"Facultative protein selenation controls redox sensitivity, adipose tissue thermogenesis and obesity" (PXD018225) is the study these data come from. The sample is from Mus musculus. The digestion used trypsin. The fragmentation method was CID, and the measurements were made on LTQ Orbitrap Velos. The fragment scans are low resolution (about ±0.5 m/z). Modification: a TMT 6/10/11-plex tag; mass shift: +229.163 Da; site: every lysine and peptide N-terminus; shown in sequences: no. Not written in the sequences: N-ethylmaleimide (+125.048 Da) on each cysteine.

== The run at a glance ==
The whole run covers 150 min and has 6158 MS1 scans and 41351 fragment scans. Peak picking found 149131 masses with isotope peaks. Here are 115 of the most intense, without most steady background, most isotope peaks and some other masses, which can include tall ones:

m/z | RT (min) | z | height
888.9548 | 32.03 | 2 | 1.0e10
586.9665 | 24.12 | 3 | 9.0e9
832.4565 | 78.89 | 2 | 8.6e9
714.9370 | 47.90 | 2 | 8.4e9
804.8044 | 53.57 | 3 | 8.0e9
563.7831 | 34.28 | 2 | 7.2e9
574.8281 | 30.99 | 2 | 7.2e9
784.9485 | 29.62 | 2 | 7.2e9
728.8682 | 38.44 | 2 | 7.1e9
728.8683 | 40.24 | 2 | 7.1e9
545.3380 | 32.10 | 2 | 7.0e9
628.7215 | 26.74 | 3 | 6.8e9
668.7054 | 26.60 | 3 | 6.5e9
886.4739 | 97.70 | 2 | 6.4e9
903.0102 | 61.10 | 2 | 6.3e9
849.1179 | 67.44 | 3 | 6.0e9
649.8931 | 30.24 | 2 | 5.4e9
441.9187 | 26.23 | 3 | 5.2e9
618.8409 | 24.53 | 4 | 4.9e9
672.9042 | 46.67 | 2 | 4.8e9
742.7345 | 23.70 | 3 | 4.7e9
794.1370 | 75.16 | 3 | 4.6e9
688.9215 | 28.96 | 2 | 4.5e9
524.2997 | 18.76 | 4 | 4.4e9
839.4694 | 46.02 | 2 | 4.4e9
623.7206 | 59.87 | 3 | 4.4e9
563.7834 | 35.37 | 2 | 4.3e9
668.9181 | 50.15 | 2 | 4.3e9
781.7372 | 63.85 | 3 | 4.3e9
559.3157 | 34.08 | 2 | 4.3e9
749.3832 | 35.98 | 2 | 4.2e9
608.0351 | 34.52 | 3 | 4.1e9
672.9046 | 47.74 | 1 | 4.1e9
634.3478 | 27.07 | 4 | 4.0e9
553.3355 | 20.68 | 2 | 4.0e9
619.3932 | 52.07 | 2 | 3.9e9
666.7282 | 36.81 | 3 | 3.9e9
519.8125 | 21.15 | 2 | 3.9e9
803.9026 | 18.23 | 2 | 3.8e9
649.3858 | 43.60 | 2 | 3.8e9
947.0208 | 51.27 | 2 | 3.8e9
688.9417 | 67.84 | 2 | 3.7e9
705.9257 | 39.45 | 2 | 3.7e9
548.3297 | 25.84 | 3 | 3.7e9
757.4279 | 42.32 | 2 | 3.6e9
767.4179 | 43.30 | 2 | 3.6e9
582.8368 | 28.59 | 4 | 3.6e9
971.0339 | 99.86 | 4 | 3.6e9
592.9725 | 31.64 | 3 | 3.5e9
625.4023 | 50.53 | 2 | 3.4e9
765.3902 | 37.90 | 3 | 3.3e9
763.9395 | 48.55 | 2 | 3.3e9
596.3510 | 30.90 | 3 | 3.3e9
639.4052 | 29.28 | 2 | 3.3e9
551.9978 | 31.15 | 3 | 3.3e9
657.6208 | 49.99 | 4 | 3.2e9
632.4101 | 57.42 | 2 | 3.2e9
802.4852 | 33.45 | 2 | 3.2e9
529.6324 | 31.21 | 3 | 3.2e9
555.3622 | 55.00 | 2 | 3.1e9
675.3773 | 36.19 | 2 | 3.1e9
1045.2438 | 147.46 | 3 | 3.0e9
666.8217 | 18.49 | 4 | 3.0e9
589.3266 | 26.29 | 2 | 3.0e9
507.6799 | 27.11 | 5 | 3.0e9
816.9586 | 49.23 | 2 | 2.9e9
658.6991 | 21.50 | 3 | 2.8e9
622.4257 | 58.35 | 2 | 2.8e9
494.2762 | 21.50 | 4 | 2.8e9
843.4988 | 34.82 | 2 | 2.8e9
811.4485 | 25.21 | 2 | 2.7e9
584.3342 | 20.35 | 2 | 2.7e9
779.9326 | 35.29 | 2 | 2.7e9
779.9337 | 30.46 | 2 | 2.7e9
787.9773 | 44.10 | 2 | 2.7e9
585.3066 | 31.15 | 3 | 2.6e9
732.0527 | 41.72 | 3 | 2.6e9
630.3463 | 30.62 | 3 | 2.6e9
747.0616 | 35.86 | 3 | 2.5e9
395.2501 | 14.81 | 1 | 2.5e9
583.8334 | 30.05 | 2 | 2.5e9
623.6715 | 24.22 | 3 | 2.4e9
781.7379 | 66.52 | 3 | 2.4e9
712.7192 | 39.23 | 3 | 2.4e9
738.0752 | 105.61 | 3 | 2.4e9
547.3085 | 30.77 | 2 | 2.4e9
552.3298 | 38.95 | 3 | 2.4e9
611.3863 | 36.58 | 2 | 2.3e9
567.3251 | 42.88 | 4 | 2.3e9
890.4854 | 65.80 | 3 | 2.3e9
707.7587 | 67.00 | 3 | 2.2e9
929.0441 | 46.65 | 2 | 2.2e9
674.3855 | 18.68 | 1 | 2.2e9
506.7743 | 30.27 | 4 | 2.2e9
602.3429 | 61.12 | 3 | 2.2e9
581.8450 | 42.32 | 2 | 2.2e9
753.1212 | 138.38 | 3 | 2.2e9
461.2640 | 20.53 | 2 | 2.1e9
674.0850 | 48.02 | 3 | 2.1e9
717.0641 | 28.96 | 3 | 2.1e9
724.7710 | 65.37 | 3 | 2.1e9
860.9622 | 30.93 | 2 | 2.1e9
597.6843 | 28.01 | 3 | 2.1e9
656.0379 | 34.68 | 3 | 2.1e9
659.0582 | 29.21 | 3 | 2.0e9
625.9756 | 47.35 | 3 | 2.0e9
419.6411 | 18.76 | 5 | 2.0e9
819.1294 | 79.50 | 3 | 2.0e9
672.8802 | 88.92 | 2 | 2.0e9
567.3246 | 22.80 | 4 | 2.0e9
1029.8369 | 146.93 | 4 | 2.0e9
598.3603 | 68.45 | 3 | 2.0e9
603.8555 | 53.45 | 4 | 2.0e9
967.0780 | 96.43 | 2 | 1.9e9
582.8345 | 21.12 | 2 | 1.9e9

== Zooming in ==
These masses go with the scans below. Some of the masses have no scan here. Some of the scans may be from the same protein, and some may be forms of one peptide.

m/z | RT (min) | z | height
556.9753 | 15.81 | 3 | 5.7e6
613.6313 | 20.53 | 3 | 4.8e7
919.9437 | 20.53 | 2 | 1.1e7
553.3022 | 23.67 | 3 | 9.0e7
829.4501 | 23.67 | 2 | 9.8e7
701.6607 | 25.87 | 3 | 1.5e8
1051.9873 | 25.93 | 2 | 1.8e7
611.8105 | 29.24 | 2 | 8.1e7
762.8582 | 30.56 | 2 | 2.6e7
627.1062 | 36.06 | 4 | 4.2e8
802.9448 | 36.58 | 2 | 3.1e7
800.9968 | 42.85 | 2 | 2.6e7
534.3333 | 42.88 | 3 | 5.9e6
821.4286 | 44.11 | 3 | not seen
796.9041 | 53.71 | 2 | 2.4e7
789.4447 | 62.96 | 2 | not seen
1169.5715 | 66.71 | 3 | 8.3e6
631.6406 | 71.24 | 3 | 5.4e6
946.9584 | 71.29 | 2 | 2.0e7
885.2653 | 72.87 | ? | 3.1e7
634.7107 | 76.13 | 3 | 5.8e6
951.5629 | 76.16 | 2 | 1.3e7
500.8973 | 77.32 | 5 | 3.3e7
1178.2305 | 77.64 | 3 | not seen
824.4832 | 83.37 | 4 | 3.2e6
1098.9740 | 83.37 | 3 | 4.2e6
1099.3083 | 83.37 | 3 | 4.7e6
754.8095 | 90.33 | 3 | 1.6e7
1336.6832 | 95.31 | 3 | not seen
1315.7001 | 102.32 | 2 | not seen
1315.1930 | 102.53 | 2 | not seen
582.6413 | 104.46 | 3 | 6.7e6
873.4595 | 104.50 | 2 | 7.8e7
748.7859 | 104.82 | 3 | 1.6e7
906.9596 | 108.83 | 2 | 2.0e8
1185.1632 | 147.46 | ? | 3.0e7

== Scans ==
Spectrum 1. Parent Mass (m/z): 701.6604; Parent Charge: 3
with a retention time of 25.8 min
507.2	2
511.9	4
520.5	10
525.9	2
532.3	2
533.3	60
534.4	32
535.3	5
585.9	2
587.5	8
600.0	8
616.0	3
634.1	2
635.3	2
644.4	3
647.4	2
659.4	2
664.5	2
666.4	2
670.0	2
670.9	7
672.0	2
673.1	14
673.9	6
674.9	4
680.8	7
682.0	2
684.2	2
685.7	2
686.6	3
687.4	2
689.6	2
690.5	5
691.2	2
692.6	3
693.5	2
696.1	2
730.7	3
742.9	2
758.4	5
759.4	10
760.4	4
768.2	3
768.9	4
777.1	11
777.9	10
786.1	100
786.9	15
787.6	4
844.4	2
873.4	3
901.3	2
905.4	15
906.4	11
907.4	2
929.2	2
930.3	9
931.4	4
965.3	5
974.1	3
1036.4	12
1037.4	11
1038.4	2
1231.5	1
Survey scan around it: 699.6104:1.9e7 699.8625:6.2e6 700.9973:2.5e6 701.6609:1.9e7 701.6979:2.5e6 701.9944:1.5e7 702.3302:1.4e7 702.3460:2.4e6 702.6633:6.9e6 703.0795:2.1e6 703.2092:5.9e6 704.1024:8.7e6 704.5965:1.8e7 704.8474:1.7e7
Interpreted peaks:
644.4  y4
758.4  y5 +N
905.4  y6 +F
1036.4  y7 +M
616.0  y9^2 +GH
786.1  y12^2 +PEN
533.3  b3 +STD
759.4  b5 +PE
873.4  b6 +N
930.3  b7 +G
600.0  b9^2 +HM
777.1  y12-H2O^2
673.1  y10^2 or b10^2
760.4  b5+i
906.4  y6+i
931.4  b7+i
Best match: STDPENGHMFNCIQR, probability 0.99

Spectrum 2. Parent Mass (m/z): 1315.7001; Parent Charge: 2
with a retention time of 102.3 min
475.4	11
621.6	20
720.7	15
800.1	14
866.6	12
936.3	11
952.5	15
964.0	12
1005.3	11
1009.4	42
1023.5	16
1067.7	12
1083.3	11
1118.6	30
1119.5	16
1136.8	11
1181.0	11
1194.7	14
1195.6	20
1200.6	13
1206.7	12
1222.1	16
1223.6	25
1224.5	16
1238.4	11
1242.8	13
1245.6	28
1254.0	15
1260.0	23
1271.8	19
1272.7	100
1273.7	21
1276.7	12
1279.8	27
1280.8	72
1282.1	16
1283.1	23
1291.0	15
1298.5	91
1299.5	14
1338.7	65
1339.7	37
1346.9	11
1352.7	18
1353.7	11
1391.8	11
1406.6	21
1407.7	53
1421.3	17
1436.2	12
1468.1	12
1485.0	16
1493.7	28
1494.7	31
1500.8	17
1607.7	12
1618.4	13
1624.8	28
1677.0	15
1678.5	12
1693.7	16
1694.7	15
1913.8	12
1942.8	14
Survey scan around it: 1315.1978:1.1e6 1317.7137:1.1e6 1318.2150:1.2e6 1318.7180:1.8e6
Interpreted peaks:
952.5  y7
1194.7  y9 +EL
1406.6  y11 +PD
1493.7  y12 +S
1693.7  y14 +SL
936.3  b6
1023.5  b7 +S
1136.8  b8 +L
1223.6  b9 +S
1005.3  b7-H2O
1118.6  b8-H2O
1195.6  a9
1119.5  b8-H2O+i
1224.5  b9+i
1494.7  y12+i
1694.7  y14+i
Best match: ESELTFSLSPDELGTSSIMK picked at isotope +1, probability 0.70

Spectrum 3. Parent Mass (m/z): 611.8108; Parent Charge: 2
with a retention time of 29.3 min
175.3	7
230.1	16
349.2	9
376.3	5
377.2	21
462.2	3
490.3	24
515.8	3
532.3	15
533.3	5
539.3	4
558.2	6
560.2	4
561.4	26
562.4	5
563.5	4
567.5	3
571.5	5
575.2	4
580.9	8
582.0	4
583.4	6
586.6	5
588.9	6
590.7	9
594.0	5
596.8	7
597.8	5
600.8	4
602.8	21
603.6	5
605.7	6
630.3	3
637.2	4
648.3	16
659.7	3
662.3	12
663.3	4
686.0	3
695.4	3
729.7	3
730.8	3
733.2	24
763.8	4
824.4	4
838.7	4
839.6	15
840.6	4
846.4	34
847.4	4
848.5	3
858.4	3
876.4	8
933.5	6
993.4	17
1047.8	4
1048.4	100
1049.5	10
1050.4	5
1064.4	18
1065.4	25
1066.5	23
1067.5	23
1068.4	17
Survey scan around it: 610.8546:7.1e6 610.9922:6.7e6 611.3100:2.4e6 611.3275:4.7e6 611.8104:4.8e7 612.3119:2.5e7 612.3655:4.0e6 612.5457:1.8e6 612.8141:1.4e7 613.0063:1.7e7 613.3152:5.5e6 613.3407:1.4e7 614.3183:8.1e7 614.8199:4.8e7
Interpreted peaks:
175.3  y1 +R
575.2  y4 +CGD
662.3  y5 +S
733.2  y6 +A
846.4  y7 +L
377.2  b1 +F
490.3  b2 +L
561.4  b3 +A
648.3  b4 +S
876.4  b5 +C
933.5  b6 +G
1048.4  b7 +D
558.2  y4-NH3
630.3  b4-H2O
858.4  b5-H2O
349.2  a1
462.2  a2
602.8  parent-H2O^2
562.4  b3+i
663.3  y5+i
847.4  y7+i
1049.5  b7+i
Best match: FLASCGDR, probability 0.99

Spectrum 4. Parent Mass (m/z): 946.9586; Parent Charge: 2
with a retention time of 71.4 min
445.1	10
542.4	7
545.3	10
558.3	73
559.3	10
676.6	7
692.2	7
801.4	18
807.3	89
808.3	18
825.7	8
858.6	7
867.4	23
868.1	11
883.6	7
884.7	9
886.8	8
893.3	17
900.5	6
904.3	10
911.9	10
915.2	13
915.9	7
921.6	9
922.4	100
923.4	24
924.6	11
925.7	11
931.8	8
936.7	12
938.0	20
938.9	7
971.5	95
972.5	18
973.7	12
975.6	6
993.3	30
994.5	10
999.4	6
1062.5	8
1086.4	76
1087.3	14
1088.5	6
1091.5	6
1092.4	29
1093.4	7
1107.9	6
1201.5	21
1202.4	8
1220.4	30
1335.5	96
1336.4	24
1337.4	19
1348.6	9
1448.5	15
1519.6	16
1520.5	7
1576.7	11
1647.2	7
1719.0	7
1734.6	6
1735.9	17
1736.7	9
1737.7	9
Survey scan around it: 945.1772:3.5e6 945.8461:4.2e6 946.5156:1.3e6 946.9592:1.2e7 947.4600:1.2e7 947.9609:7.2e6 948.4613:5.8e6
Interpreted peaks:
445.1  y4
558.3  y5 +I
801.4  y7 +QD
900.5  y8 +V
971.5  y9 +A
1086.4  y10 +D
1201.5  y11 +D
1348.6  y12 +F
1576.7  y13 +C
545.3  b2 +SC
692.2  b3 +F
807.3  b4 +D
922.4  b5 +D
993.3  b6 +A
1092.4  b7 +V
1220.4  b8 +Q
1335.5  b9 +D
1448.5  b10 +I
1519.6  b11 +A
904.3  b5-H2O
938.0  parent-H2O^2
559.3  y5+i
808.3  b4+i
923.4  b5+i
972.5  y9+i
994.5  b6+i
1087.3  y10+i
1093.4  b7+i
1202.4  y11+i
1336.4  b9+i
1520.5  b11+i
Best match: SCFDDAVQDIAQAR, probability 0.99

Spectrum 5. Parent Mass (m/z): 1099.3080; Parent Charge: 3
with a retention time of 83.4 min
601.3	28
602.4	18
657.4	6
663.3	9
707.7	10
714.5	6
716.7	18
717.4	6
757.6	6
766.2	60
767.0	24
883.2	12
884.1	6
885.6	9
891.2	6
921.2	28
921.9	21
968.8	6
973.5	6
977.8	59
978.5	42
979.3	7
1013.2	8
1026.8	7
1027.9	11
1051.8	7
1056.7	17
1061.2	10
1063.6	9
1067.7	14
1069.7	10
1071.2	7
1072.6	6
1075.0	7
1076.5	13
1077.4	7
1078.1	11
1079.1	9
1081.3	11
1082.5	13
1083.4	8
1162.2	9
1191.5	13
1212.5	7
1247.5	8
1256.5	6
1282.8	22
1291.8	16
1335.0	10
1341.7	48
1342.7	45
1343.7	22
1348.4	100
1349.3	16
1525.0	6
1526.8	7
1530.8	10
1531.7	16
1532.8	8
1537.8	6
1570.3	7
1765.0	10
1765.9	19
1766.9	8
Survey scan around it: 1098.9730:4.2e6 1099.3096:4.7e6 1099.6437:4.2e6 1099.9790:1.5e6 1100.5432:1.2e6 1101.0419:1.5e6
Interpreted peaks:
601.3  y3 +PQK
714.5  y4 +L
1341.7  y11
1765.0  y16
883.2  y16^2
1082.5  y20^2
657.4  b4
891.2  b6 +PH
716.7  b12^2
1531.7  b13 +V
766.2  b13^2
921.9  b17^2
977.8  b18^2 +L
1026.8  b19^2 +P
1162.2  b22^2 +SAL
1212.5  b23^2 +T
1256.5  b24^2 +S
1291.8  b25^2 +A
1348.4  b26^2 +L
1061.2  b20-H2O^2
1282.8  b25-H2O^2
1342.7  y11+i
1532.8  b13+i
Best match: VQAQ[Deamidated]PHVAAATQVPAAALPSALTSALPQK, probability 0.45 / VQ[Deamidated]AQPHVAAATQVPAAALPSALTSALPQK, probability 0.40

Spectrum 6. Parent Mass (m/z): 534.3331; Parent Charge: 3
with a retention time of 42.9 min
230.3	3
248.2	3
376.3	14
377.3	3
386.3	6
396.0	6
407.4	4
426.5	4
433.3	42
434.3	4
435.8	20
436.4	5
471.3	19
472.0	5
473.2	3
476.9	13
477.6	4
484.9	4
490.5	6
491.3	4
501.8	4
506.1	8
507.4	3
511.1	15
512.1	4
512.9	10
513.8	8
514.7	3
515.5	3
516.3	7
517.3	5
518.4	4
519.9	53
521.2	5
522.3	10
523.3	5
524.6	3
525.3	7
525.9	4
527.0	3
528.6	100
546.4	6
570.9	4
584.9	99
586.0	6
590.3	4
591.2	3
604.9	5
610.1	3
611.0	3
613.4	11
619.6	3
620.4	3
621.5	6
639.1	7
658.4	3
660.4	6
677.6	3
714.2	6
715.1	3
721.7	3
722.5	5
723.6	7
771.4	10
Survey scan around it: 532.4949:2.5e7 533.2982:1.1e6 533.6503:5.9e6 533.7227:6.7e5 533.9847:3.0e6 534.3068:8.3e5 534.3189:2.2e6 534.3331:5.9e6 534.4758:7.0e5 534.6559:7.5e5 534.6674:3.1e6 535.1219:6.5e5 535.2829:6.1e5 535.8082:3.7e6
Interpreted peaks:
376.3  y1 +K
433.3  y2 +G
546.4  y3 +L
660.4  y4 +N
658.4  b4
771.4  b5 +I
435.8  b6^2 +V
471.3  b7^2 +A
584.9  b9^2 +NL
613.4  b10^2 +G
377.3  y1+i
434.3  y2+i
Best match: SNNLIVANLGK, probability 0.99

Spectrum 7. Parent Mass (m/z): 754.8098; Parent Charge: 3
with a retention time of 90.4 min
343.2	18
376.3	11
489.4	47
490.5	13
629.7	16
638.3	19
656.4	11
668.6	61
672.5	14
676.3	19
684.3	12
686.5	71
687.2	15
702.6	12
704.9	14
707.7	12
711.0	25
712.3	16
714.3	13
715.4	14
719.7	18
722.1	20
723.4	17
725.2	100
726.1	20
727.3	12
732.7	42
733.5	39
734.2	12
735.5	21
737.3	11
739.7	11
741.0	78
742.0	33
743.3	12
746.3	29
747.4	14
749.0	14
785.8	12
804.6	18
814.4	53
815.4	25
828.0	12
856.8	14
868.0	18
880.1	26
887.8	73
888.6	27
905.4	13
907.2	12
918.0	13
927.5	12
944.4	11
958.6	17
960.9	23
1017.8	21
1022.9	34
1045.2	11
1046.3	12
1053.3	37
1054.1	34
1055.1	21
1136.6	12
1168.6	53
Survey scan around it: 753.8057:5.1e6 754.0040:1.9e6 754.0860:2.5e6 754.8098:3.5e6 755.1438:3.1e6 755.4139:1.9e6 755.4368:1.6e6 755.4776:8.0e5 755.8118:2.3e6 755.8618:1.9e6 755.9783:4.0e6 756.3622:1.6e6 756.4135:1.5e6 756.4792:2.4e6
Interpreted peaks:
376.3  y1 +K
489.4  y2 +L
814.4  y5 +PLD
927.5  y6 +L
868.0  y11^2
960.9  y13^2 +SV
343.2  b1 +L
676.3  b4 +SVF
668.6  b8^2
725.2  b9^2 +L
887.8  b12^2 +PLD
944.4  b13^2 +L
749.0  parent-H2O^3
490.5  y2+i
815.4  y5+i
Best match: LSVFTSNKLPLDLK, probability 0.98

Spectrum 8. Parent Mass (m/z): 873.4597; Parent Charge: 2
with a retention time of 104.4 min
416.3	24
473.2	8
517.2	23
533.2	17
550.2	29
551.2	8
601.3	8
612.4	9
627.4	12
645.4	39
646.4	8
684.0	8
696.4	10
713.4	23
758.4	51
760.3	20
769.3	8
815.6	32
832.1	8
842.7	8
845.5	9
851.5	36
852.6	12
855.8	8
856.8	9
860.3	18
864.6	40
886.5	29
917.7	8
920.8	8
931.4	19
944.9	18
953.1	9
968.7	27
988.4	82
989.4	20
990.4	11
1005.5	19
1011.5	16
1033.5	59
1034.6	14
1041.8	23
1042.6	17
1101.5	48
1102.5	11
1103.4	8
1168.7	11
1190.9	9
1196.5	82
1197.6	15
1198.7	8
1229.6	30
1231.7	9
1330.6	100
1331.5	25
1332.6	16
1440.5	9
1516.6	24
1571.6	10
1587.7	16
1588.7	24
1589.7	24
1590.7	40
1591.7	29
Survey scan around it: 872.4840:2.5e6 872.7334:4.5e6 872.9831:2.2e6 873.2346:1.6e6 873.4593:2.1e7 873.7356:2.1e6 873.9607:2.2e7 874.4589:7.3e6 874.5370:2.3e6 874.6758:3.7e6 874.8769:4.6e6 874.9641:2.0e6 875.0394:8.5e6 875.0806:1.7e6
Interpreted peaks:
550.2  y4
713.4  y5 +Y
860.3  y6 +F
931.4  y7 +A
988.4  y8 +G
1101.5  y9 +L
1229.6  y10 +Q
1330.6  y11 +T
416.3  b1 +W
517.2  b2 +T
645.4  b3 +Q
758.4  b4 +L
815.6  b5 +G
886.5  b6 +A
1033.5  b7 +F
1196.5  b8 +Y
1571.6  b11 +PFM
533.2  y4-NH3
627.4  b3-H2O
864.6  parent-H2O^2
646.4  b3+i
989.4  y8+i
1034.6  b7+i
1102.5  y9+i
1197.6  b8+i
1331.5  y11+i
Best match: WTQLGAFYPFMR, probability 0.99

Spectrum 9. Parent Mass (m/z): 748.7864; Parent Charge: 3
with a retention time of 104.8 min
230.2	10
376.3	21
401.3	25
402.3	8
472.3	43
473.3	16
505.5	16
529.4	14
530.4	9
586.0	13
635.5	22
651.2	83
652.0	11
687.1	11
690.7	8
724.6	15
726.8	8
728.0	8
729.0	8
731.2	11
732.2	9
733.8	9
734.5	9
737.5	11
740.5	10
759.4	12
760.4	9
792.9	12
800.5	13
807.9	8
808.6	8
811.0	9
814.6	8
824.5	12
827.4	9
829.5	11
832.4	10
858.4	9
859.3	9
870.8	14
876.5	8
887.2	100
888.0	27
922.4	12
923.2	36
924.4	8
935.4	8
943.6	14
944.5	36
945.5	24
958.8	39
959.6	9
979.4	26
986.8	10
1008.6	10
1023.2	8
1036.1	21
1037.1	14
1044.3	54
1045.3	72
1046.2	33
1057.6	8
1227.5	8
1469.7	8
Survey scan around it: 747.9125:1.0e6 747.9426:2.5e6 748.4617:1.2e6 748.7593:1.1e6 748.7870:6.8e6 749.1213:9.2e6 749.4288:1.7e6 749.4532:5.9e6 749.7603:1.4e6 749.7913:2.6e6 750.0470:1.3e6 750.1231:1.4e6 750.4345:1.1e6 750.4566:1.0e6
Interpreted peaks:
401.3  y3 +LLR
472.3  y4 +A
734.5  y6 +FD
944.5  y8 +PL
687.1  y10^2 +AK
807.9  y12^2 +EL
858.4  y13^2 +T
923.2  y14^2 +E
958.8  y15^2 +A
529.4  b3 +VAE
759.4  b5 +TE
943.6  b7 +LA
651.2  b8^2 +K
887.2  b12^2
979.4  b14^2 +AL
1036.1  b15^2 +L
829.5  b11^2 or y7-H2O
402.3  y3+i
473.3  y4+i
945.5  y8+i
Best match: VAETELAKPLFDALLR, probability 0.99

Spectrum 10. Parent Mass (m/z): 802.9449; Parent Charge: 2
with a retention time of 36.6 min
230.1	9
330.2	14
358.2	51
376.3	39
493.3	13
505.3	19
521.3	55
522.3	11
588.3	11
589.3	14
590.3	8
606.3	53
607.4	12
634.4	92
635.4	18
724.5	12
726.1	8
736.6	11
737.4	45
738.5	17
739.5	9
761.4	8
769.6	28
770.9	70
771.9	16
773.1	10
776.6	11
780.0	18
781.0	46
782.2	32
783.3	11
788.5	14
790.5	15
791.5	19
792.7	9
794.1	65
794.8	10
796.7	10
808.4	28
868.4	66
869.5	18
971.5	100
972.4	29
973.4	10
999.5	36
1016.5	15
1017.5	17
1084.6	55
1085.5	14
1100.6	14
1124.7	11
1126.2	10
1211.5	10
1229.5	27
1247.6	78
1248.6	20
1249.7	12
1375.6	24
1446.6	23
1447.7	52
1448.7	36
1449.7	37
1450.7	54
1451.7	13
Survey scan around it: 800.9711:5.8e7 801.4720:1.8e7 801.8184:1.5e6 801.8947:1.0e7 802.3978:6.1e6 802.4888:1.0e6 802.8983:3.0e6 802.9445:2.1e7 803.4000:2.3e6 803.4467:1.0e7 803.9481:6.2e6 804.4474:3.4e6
Interpreted peaks:
376.3  y1 +K
505.3  y2 +E
737.4  y4 +MT
808.4  y5 +A
971.5  y6 +Y
1084.6  y7 +L
1247.6  y8 +Y
358.2  b1 +Q
521.3  b2 +Y
634.4  b3 +L
868.4  b5 +YA
999.5  b6 +M
1100.6  b7 +T
1229.5  b8 +E
588.3  y3-H2O
589.3  y3-NH3
1211.5  b8-H2O
330.2  a1
493.3  a2
606.3  y3 or a3
794.1  parent-H2O^2
522.3  b2+i
635.4  b3+i
738.5  y4+i
869.5  b5+i
972.4  y6+i
1085.5  y7+i
1248.6  y8+i
Best match: QYLYAMTEK, probability 0.99

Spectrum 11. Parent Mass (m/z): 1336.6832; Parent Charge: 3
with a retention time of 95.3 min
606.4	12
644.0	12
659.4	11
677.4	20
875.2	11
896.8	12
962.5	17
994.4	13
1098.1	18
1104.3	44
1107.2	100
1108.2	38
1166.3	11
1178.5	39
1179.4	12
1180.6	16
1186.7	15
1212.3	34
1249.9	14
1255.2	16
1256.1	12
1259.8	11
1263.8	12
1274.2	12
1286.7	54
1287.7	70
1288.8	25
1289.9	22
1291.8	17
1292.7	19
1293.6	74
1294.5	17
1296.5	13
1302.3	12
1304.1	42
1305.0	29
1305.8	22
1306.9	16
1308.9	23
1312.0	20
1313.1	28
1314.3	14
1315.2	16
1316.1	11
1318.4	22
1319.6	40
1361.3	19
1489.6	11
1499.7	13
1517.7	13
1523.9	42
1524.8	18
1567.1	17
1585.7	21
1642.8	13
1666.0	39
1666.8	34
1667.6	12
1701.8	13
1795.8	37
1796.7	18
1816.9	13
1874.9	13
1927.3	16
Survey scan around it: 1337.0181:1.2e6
Interpreted peaks:
1286.7  y6
644.0  y6^2
1874.9  y11
1107.2  y14^2 +PQL
1212.3  y16^2 +PL
1313.1  y18^2 +NS
1361.3  y19^2 +P
1523.9  y21^2 +PC
1567.1  y22^2 +S
1666.0  y24^2 +PT
1701.8  y25^2 +A
606.4  b4
677.4  b5 +A
962.5  b8 +PTS
1287.7  b10 +PC
1585.7  b13 +PNS
1795.8  b15 +PL
1098.1  y14-H2O^2
659.4  b5-H2O
1259.8  b21-H2O^2
1816.9  b28^2 or y28^2
1288.8  b10+i
1796.7  b15+i
Best match: FAASAPTSPCPNSPLPQLSSCGEPCVEKK, probability 0.90

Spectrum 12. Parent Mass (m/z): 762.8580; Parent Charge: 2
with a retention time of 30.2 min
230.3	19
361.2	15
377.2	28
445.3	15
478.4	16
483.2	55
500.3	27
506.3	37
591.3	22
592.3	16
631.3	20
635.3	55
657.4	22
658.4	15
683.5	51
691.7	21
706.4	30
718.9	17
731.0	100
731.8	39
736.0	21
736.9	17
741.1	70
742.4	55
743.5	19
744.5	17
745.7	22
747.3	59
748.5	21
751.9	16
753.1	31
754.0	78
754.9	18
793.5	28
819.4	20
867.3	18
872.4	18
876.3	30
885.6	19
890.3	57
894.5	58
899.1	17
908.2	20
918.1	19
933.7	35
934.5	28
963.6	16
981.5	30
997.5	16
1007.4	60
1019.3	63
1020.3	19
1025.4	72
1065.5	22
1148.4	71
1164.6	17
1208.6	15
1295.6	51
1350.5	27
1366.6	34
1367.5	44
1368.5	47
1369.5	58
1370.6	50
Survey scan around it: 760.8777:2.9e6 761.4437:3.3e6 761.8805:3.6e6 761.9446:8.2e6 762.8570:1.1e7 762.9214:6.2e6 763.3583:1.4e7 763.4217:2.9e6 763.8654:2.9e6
Interpreted peaks:
500.3  y3 +PCR
631.3  y4 +M
819.4  y6 +ST
890.3  y7 +A
1019.3  y8 +E
1148.4  y9 +E
377.2  b1 +F
506.3  b2 +E
635.3  b3 +E
706.4  b4 +A
894.5  b6 +ST
1025.4  b7 +M
1350.5  b9 +PC
483.2  y3-NH3
872.4  y7-H2O
876.3  b6-H2O
1007.4  b7-H2O
478.4  a2
754.0  parent-H2O^2
1020.3  y8+i
Best match: FEEASTMPCR, probability 0.99

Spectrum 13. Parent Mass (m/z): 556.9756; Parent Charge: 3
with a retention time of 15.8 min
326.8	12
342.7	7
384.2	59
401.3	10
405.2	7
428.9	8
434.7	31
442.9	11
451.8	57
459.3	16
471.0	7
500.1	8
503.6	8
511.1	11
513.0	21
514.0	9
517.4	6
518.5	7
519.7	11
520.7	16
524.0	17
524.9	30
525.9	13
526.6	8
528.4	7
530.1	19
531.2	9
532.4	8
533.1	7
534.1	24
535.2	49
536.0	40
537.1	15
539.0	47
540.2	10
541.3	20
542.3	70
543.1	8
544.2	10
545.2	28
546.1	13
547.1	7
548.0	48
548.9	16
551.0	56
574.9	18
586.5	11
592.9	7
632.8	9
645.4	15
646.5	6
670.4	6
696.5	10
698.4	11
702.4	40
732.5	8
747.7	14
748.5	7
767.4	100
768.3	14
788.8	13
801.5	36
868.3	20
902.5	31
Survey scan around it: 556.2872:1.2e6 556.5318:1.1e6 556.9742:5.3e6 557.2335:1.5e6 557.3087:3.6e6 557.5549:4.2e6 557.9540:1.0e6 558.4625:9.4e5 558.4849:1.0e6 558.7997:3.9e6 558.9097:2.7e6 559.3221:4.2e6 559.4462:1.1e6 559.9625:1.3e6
Interpreted peaks:
405.2  y3 +MVR
542.3  y4 +H
670.4  y5 +Q
767.4  y6 +P
384.2  y6^2
868.3  y7 +T
434.7  y7^2
513.0  y9^2 +GV
459.3  b2 +TQ
645.4  b4 +VS
702.4  b5 +G
801.5  b6 +V
401.3  b6^2
902.5  b7 +T
451.8  b7^2
632.8  b10^2 +PQH
698.4  b11^2 +M
541.3  b3-NH3
442.9  b7-H2O^2
551.0  parent-H2O^3
543.1  y4+i
646.5  b4+i
768.3  y6+i
Best match: TQVSGVTPQHMVR, probability 0.99

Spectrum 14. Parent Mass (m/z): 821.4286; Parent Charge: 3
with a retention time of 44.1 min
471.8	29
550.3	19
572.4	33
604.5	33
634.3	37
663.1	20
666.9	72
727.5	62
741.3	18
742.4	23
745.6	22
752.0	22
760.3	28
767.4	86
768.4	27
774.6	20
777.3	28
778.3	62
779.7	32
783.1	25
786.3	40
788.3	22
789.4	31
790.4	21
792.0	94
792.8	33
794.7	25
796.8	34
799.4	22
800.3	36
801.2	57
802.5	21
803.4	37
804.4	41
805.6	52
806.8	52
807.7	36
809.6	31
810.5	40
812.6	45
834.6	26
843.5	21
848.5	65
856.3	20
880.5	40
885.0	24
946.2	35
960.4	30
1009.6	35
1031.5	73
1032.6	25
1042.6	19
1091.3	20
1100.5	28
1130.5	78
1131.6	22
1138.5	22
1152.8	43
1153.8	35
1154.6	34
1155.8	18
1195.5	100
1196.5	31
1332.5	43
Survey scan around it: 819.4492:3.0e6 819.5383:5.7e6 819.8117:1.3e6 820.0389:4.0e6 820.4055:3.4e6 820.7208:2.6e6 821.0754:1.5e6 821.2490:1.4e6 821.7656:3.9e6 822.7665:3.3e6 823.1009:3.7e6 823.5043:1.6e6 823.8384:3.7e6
Interpreted peaks:
604.5  y2 +CK
767.4  y3 +Y
880.5  y4 +I
1009.6  y5 +E
1138.5  y6 +E
1195.5  y7 +G
1332.5  y8 +H
666.9  y8^2
752.0  y10^2 +AV
801.2  y11^2 +V
946.2  y14^2 +STT
572.4  b3 +NLD
760.3  b5 +ST
960.4  b7 +TV
1031.5  b8 +A
1130.5  b9 +V
634.3  b10^2 +H
663.1  b11^2 +G
727.5  b12^2 +E
792.0  b13^2 +E
848.5  b14^2 +I
742.4  b5-H2O
783.1  b13-H2O^2
768.4  y3+i
1032.6  b8+i
1131.6  b9+i
1196.5  y7+i
Best match: NLDSTTVAVHGEEIYCK, probability 0.99

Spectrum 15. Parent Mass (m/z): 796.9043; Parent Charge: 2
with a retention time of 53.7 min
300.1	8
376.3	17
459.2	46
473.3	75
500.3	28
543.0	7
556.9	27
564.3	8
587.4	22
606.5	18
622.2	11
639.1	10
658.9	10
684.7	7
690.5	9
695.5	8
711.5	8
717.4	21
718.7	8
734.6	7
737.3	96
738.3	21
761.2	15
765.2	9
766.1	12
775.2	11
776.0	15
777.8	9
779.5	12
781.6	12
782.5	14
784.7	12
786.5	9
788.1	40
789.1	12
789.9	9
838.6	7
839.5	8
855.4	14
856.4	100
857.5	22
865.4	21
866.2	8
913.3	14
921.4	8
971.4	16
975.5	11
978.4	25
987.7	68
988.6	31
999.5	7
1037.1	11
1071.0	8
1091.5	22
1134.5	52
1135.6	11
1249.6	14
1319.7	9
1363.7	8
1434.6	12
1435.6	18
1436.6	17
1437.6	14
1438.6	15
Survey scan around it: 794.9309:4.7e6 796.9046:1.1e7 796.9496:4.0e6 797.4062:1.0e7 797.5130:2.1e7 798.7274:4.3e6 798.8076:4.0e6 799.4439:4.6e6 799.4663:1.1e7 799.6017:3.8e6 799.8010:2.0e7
Interpreted peaks:
856.4  y6
971.4  y7 +D
1134.5  y8 +Y
1249.6  y9 +D
459.2  b2 +ND
622.2  b3 +Y
737.3  b4 +D
865.4  b5 +Q
978.4  b6 +L
1091.5  b7 +L
1319.7  b8 +C
711.5  y5-NH3
788.1  parent-H2O^2
738.3  b4+i
857.5  y6+i
866.2  b5+i
1135.6  y8+i
Best match: NDYDQLLCVR, probability 0.99

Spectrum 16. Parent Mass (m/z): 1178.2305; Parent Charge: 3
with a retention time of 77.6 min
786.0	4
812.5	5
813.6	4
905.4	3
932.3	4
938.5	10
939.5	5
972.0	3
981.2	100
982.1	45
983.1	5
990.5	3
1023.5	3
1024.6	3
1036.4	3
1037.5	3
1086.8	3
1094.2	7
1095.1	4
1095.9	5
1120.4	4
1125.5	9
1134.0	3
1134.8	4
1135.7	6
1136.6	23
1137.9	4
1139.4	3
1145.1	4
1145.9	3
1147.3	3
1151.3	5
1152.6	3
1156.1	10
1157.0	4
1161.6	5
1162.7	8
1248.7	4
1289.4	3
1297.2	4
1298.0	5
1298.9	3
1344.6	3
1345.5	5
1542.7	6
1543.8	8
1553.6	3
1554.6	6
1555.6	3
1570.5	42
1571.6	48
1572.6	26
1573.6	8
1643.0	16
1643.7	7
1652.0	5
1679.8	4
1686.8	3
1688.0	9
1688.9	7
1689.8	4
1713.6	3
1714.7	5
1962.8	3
Interpreted peaks: no assignments
Best match: no reliable match

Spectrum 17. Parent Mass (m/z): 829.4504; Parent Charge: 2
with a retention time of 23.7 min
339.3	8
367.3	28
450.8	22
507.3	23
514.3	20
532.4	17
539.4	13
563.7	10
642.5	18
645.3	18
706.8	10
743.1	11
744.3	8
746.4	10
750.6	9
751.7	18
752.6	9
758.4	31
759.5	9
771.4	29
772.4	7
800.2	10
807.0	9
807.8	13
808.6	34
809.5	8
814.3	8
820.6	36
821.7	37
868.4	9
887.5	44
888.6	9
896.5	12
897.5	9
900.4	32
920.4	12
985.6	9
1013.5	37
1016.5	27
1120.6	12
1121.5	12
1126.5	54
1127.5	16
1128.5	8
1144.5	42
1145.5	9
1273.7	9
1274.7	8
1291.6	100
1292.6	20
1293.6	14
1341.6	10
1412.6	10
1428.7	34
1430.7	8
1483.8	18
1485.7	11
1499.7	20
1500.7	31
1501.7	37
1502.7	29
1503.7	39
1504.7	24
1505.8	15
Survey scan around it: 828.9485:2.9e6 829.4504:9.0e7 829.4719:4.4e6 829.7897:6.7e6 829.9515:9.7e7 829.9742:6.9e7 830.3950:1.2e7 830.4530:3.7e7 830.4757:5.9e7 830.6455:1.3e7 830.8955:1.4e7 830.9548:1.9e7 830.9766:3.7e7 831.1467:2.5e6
Interpreted peaks:
532.4  y5
645.3  y6 +L
758.4  y7 +L
887.5  y8 +E
1016.5  y9 +E
1144.5  y10 +Q
1291.6  y11 +F
367.3  b1 +H
514.3  b2 +F
642.5  b3 +Q
771.4  b4 +E
900.4  b5 +E
1013.5  b6 +L
507.3  b6^2
1126.5  b7 +L
1341.6  b9 +SQ
1412.6  b10 +A
706.8  b10^2
1483.8  b11 +A
1273.7  y11-H2O
339.3  a1
820.6  parent-H2O^2
759.5  y7+i
772.4  b4+i
888.6  y8+i
1145.5  y10+i
1292.6  y11+i
Best match: HFQEELLSQAAR, probability 0.99

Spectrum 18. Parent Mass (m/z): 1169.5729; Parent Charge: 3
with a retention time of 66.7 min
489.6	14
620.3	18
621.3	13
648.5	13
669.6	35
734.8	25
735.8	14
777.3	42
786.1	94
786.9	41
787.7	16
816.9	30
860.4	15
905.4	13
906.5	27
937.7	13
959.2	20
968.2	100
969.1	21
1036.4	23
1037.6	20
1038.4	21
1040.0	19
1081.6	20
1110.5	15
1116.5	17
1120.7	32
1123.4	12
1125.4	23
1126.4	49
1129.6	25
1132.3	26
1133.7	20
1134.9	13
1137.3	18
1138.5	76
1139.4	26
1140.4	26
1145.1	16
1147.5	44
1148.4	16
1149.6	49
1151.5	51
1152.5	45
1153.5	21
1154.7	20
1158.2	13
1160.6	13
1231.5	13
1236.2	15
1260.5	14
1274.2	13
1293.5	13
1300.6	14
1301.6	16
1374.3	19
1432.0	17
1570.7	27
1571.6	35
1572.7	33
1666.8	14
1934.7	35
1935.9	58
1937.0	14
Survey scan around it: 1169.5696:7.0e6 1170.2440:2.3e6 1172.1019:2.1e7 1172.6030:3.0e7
Interpreted peaks:
905.4  y6
1036.4  y7 +M
1570.7  y12
786.1  y12^2
937.7  y15^2 +STD
1038.4  y23^3
669.6  b7^2
860.4  b10^2 +MYS
968.2  b12^2 +TD
1138.5  b15^2 +PEN
1300.6  b18^2 +GHM
1374.3  b19^2 +F
959.2  b12-H2O^2
Best match: YKVEYPVMYSTDPENGHMFNCIQR picked at isotope +2, probability 0.85

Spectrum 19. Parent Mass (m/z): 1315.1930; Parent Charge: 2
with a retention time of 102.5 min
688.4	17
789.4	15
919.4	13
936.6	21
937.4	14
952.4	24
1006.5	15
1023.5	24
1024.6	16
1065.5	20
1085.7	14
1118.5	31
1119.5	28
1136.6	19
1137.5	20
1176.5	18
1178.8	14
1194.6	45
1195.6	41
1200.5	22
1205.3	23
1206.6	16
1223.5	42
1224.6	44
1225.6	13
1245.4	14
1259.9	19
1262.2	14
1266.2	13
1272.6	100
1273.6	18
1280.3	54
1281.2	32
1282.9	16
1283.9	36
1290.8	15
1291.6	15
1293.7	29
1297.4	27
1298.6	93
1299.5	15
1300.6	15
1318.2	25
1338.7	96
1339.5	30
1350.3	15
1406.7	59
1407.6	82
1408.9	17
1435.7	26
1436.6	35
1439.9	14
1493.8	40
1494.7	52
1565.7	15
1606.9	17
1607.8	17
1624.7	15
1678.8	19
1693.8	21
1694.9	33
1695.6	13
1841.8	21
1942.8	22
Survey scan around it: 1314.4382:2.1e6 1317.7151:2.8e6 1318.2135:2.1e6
Interpreted peaks:
952.4  y7
1065.5  y8 +L
1194.6  y9 +E
1406.7  y11 +PD
1493.8  y12 +S
1606.9  y13 +L
1693.8  y14 +S
688.4  b4
789.4  b5 +T
936.6  b6 +F
1023.5  b7 +S
1136.6  b8 +L
1223.5  b9 +S
1435.7  b11 +PD
1291.6  y10-H2O
1118.5  b8-H2O
1206.6  b9-NH3
937.4  b6+i
1024.6  b7+i
1195.6  y9+i
1607.8  y13+i
Best match: ESELTFSLSPDELGTSSIMK, probability 0.90

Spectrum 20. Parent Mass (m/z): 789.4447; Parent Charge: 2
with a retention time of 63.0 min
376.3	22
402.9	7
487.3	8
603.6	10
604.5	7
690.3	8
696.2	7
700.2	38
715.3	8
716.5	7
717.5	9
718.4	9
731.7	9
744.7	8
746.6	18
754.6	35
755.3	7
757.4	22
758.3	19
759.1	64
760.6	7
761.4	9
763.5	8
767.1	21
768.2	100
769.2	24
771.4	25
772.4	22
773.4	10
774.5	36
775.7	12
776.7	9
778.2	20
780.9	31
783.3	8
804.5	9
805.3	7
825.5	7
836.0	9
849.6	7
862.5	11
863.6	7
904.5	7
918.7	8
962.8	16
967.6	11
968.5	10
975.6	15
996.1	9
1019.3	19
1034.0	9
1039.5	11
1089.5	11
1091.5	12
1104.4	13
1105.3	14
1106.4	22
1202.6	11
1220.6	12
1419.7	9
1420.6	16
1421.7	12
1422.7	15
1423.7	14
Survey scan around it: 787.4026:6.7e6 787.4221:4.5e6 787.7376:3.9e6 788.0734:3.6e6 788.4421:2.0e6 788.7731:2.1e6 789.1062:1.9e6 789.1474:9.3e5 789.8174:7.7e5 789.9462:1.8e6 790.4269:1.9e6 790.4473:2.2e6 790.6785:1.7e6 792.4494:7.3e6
Interpreted peaks:
376.3  y1 +K
603.6  y3 +NL
1091.5  y6 +CFL
1220.6  y7 +E
487.3  b2 +QE
715.3  b3 +C
862.5  b4 +F
975.6  b5 +L
1089.5  b6 +N
1202.6  b7 +L
780.9  parent-H2O^2
Best match: QECFLNLK, probability 0.90

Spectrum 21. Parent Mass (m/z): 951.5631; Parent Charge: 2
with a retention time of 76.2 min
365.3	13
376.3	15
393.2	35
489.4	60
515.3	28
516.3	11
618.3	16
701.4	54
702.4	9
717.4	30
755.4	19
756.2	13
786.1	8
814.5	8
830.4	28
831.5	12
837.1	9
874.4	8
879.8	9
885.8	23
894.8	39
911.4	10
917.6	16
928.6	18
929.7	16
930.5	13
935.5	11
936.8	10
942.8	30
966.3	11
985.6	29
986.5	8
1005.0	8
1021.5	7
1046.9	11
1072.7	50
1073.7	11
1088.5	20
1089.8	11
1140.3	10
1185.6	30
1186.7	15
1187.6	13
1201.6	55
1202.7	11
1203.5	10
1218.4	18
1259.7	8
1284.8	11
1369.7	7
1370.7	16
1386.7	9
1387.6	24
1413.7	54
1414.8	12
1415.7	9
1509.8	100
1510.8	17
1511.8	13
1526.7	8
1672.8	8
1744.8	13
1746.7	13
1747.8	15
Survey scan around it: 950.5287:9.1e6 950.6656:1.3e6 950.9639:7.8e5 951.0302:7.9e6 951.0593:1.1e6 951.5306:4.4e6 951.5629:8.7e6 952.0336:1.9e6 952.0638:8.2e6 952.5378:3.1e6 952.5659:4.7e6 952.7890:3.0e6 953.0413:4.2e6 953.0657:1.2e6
Interpreted peaks:
376.3  y1 +K
489.4  y2 +L
701.4  y4 +PD
814.5  y5 +L
928.6  y6 +N
985.6  y7 +G
1072.7  y8 +S
1185.6  y9 +L
1284.8  y10 +V
1509.8  y13 +PGA
755.4  y13^2
393.2  b1 +Y
618.3  b4 +PGA
717.4  b5 +V
830.4  b6 +L
917.6  b7 +S
1088.5  b9 +GN
1201.6  b10 +L
1413.7  b12 +PD
1526.7  b13 +L
365.3  a1
942.8  parent-H2O^2
702.4  y4+i
831.5  b6+i
986.5  y7+i
1073.7  y8+i
1186.7  y9+i
1202.7  b10+i
1414.8  b12+i
1510.8  y13+i
Best match: YPGAVLSGNLPDLK, probability 0.99

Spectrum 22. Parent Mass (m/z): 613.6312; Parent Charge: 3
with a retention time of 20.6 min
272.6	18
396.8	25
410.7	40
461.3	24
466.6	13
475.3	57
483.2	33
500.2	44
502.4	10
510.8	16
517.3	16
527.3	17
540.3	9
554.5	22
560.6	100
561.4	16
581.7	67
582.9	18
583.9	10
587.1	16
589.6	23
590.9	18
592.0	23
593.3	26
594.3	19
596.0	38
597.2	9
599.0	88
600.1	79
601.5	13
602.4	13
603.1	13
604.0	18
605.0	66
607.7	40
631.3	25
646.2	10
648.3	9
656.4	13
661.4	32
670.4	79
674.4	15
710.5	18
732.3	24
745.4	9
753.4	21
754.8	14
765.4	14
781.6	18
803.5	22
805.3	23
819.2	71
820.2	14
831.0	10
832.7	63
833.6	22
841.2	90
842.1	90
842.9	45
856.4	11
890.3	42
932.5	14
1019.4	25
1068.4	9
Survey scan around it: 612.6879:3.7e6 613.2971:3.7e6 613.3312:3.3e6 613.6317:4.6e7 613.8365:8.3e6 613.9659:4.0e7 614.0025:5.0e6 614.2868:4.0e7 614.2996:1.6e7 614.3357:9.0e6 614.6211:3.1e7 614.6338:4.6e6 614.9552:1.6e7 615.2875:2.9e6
Compared with scan 12, the neutral mass is about 314.17 Da heavier. Shared peaks include that scan's y3, y4, y7 and y8.
Interpreted peaks:
500.2  y3 +PCR
631.3  y4 +M
732.3  y5 +T
890.3  y7 +AS
1019.4  y8 +E
648.3  y10^2 +FE
754.8  y12^2 +GR
272.6  b3^2 +TGR
475.3  b6^2 +FEE
554.5  b8^2 +AS
605.0  b9^2 +T
670.4  b10^2 +M
832.7  b12^2 +PC
483.2  y3-NH3
527.3  b3-NH3
674.4  b4-NH3
596.0  b9-H2O^2
661.4  b10-H2O^2
410.7  y6^2 or b5^2
607.7  parent-H2O^3
Best match: TGRFEEASTMPCR, probability 0.99

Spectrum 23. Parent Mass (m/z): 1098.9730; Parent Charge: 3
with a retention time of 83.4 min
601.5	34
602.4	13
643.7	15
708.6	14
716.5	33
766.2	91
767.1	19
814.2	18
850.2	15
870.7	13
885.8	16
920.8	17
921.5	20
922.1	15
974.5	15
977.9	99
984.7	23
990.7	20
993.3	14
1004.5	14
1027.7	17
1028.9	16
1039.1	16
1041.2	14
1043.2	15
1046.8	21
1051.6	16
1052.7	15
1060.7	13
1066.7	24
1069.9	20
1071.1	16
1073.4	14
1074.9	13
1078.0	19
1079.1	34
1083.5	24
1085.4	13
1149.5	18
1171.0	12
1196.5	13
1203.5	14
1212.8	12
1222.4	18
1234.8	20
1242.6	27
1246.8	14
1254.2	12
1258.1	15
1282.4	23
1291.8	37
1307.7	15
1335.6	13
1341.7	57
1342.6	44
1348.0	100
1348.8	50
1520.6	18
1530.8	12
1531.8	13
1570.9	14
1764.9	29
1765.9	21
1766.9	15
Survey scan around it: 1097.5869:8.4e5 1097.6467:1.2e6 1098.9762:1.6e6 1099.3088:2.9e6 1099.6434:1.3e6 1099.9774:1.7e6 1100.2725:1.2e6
Interpreted peaks:
601.5  y3 +PQK
1341.7  y11
1764.9  y16
716.5  b12^2
1530.8  b13 +V
766.2  b13^2
814.2  b14^2 +P
850.2  b15^2 +A
885.8  b16^2 +A
921.5  b17^2 +A
977.9  b18^2 +L
1069.9  b20^2 +PS
1348.0  b26^2
1246.8  b24-H2O^2
1060.7  b8 or b20-H2O^2
602.4  y3+i
1342.6  y11+i
1531.8  b13+i
1765.9  y16+i
Best match: VQAQPHVAAATQVPAAALPSALTSALPQK, probability 0.90

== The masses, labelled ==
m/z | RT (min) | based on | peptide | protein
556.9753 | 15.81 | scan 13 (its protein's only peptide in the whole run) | TQVSGVTPQHMVR | Isg20 (rests on one peptide)
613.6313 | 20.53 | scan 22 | TGRFEEASTMPCR | Tbl2
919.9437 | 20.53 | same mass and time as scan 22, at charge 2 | TGRFEEASTMPCR | Tbl2
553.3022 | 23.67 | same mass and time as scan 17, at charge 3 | HFQEELLSQAAR | Vps13d
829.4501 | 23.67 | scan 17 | HFQEELLSQAAR | Vps13d
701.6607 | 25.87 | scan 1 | STDPENGHMFNCIQR | Mgst3
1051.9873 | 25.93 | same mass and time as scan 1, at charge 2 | STDPENGHMFNCIQR | Mgst3
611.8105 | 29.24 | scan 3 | FLASCGDR | Tbl2
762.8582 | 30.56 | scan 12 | FEEASTMPCR | Tbl2
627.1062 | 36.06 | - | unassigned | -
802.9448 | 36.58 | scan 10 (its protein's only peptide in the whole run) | QYLYAMTEK | Plxna1 (rests on one peptide)
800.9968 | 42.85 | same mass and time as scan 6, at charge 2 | SNNLIVANLGK | Vps13d
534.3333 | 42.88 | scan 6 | SNNLIVANLGK | Vps13d
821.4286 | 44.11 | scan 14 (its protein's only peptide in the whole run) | NLDSTTVAVHGEEIYCK | Csrp1 (rests on one peptide)
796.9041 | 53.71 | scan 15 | NDYDQLLCVR | Vps13d
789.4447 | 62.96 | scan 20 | QECFLNLK | Vps13d
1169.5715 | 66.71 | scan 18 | YKVEYPVMYSTDPENGHMFNCIQR picked at isotope +2 | Mgst3
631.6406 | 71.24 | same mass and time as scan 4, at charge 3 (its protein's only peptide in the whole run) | SCFDDAVQDIAQAR | Klhdc4 (rests on one peptide)
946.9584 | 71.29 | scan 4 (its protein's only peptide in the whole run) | SCFDDAVQDIAQAR | Klhdc4 (rests on one peptide)
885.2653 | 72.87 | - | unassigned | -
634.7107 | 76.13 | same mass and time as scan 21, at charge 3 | YPGAVLSGNLPDLK | Vps13d
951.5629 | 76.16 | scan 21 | YPGAVLSGNLPDLK | Vps13d
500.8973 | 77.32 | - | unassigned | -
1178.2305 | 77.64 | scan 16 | unassigned | -
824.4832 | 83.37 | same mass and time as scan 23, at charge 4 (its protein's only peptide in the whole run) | VQAQPHVAAATQVPAAALPSALTSALPQK | Mrtfb (rests on one peptide)
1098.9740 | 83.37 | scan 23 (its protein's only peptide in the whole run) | VQAQPHVAAATQVPAAALPSALTSALPQK | Mrtfb (rests on one peptide)
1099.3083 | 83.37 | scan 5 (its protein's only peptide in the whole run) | VQAQ[Deamidated]PHVAAATQVPAAALPSALTSALPQK (site uncertain) | Mrtfb (rests on one peptide)
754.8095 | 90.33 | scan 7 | LSVFTSNKLPLDLK | Vps13d
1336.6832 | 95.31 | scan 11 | FAASAPTSPCPNSPLPQLSSCGEPCVEKK | Vps13d
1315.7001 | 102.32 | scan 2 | ESELTFSLSPDELGTSSIMK picked at isotope +1 (uncertain) | Vps13d, if the peptide is right
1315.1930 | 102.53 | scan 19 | ESELTFSLSPDELGTSSIMK | Vps13d
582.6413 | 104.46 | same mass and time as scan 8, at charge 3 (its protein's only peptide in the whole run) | WTQLGAFYPFMR | Gaa (rests on one peptide)
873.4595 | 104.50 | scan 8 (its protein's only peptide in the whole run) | WTQLGAFYPFMR | Gaa (rests on one peptide)
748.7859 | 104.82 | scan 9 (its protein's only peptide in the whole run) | VAETELAKPLFDALLR | Lyst (rests on one peptide)
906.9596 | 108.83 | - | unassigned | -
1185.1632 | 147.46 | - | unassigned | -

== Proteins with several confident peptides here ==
- Scans 1 and 18: 2 peptides of Glutathione S-transferase 3, mitochondrial (Mgst3, Q9CPU4). These scans cover residues 36-59 of its 153 residues.
- Scans 3, 12 and 22: 3 peptides of Transducin beta-like protein 2 (Tbl2, Q9R099). These scans cover residues 319-331 and 382-389 of its 442 residues.
- Scans 6, 7, 11, 15, 17, 19, 20 and 21: 8 peptides of Vacuolar protein sorting 13D (Vps13d, B1ART2). These scans cover residues 871-884, 1281-1288, 1506-1525, 1562-1590, 2042-2052, 3449-3458, 3999-4012 and 4054-4065 of its 4390 residues. Scan 2 may belong here too.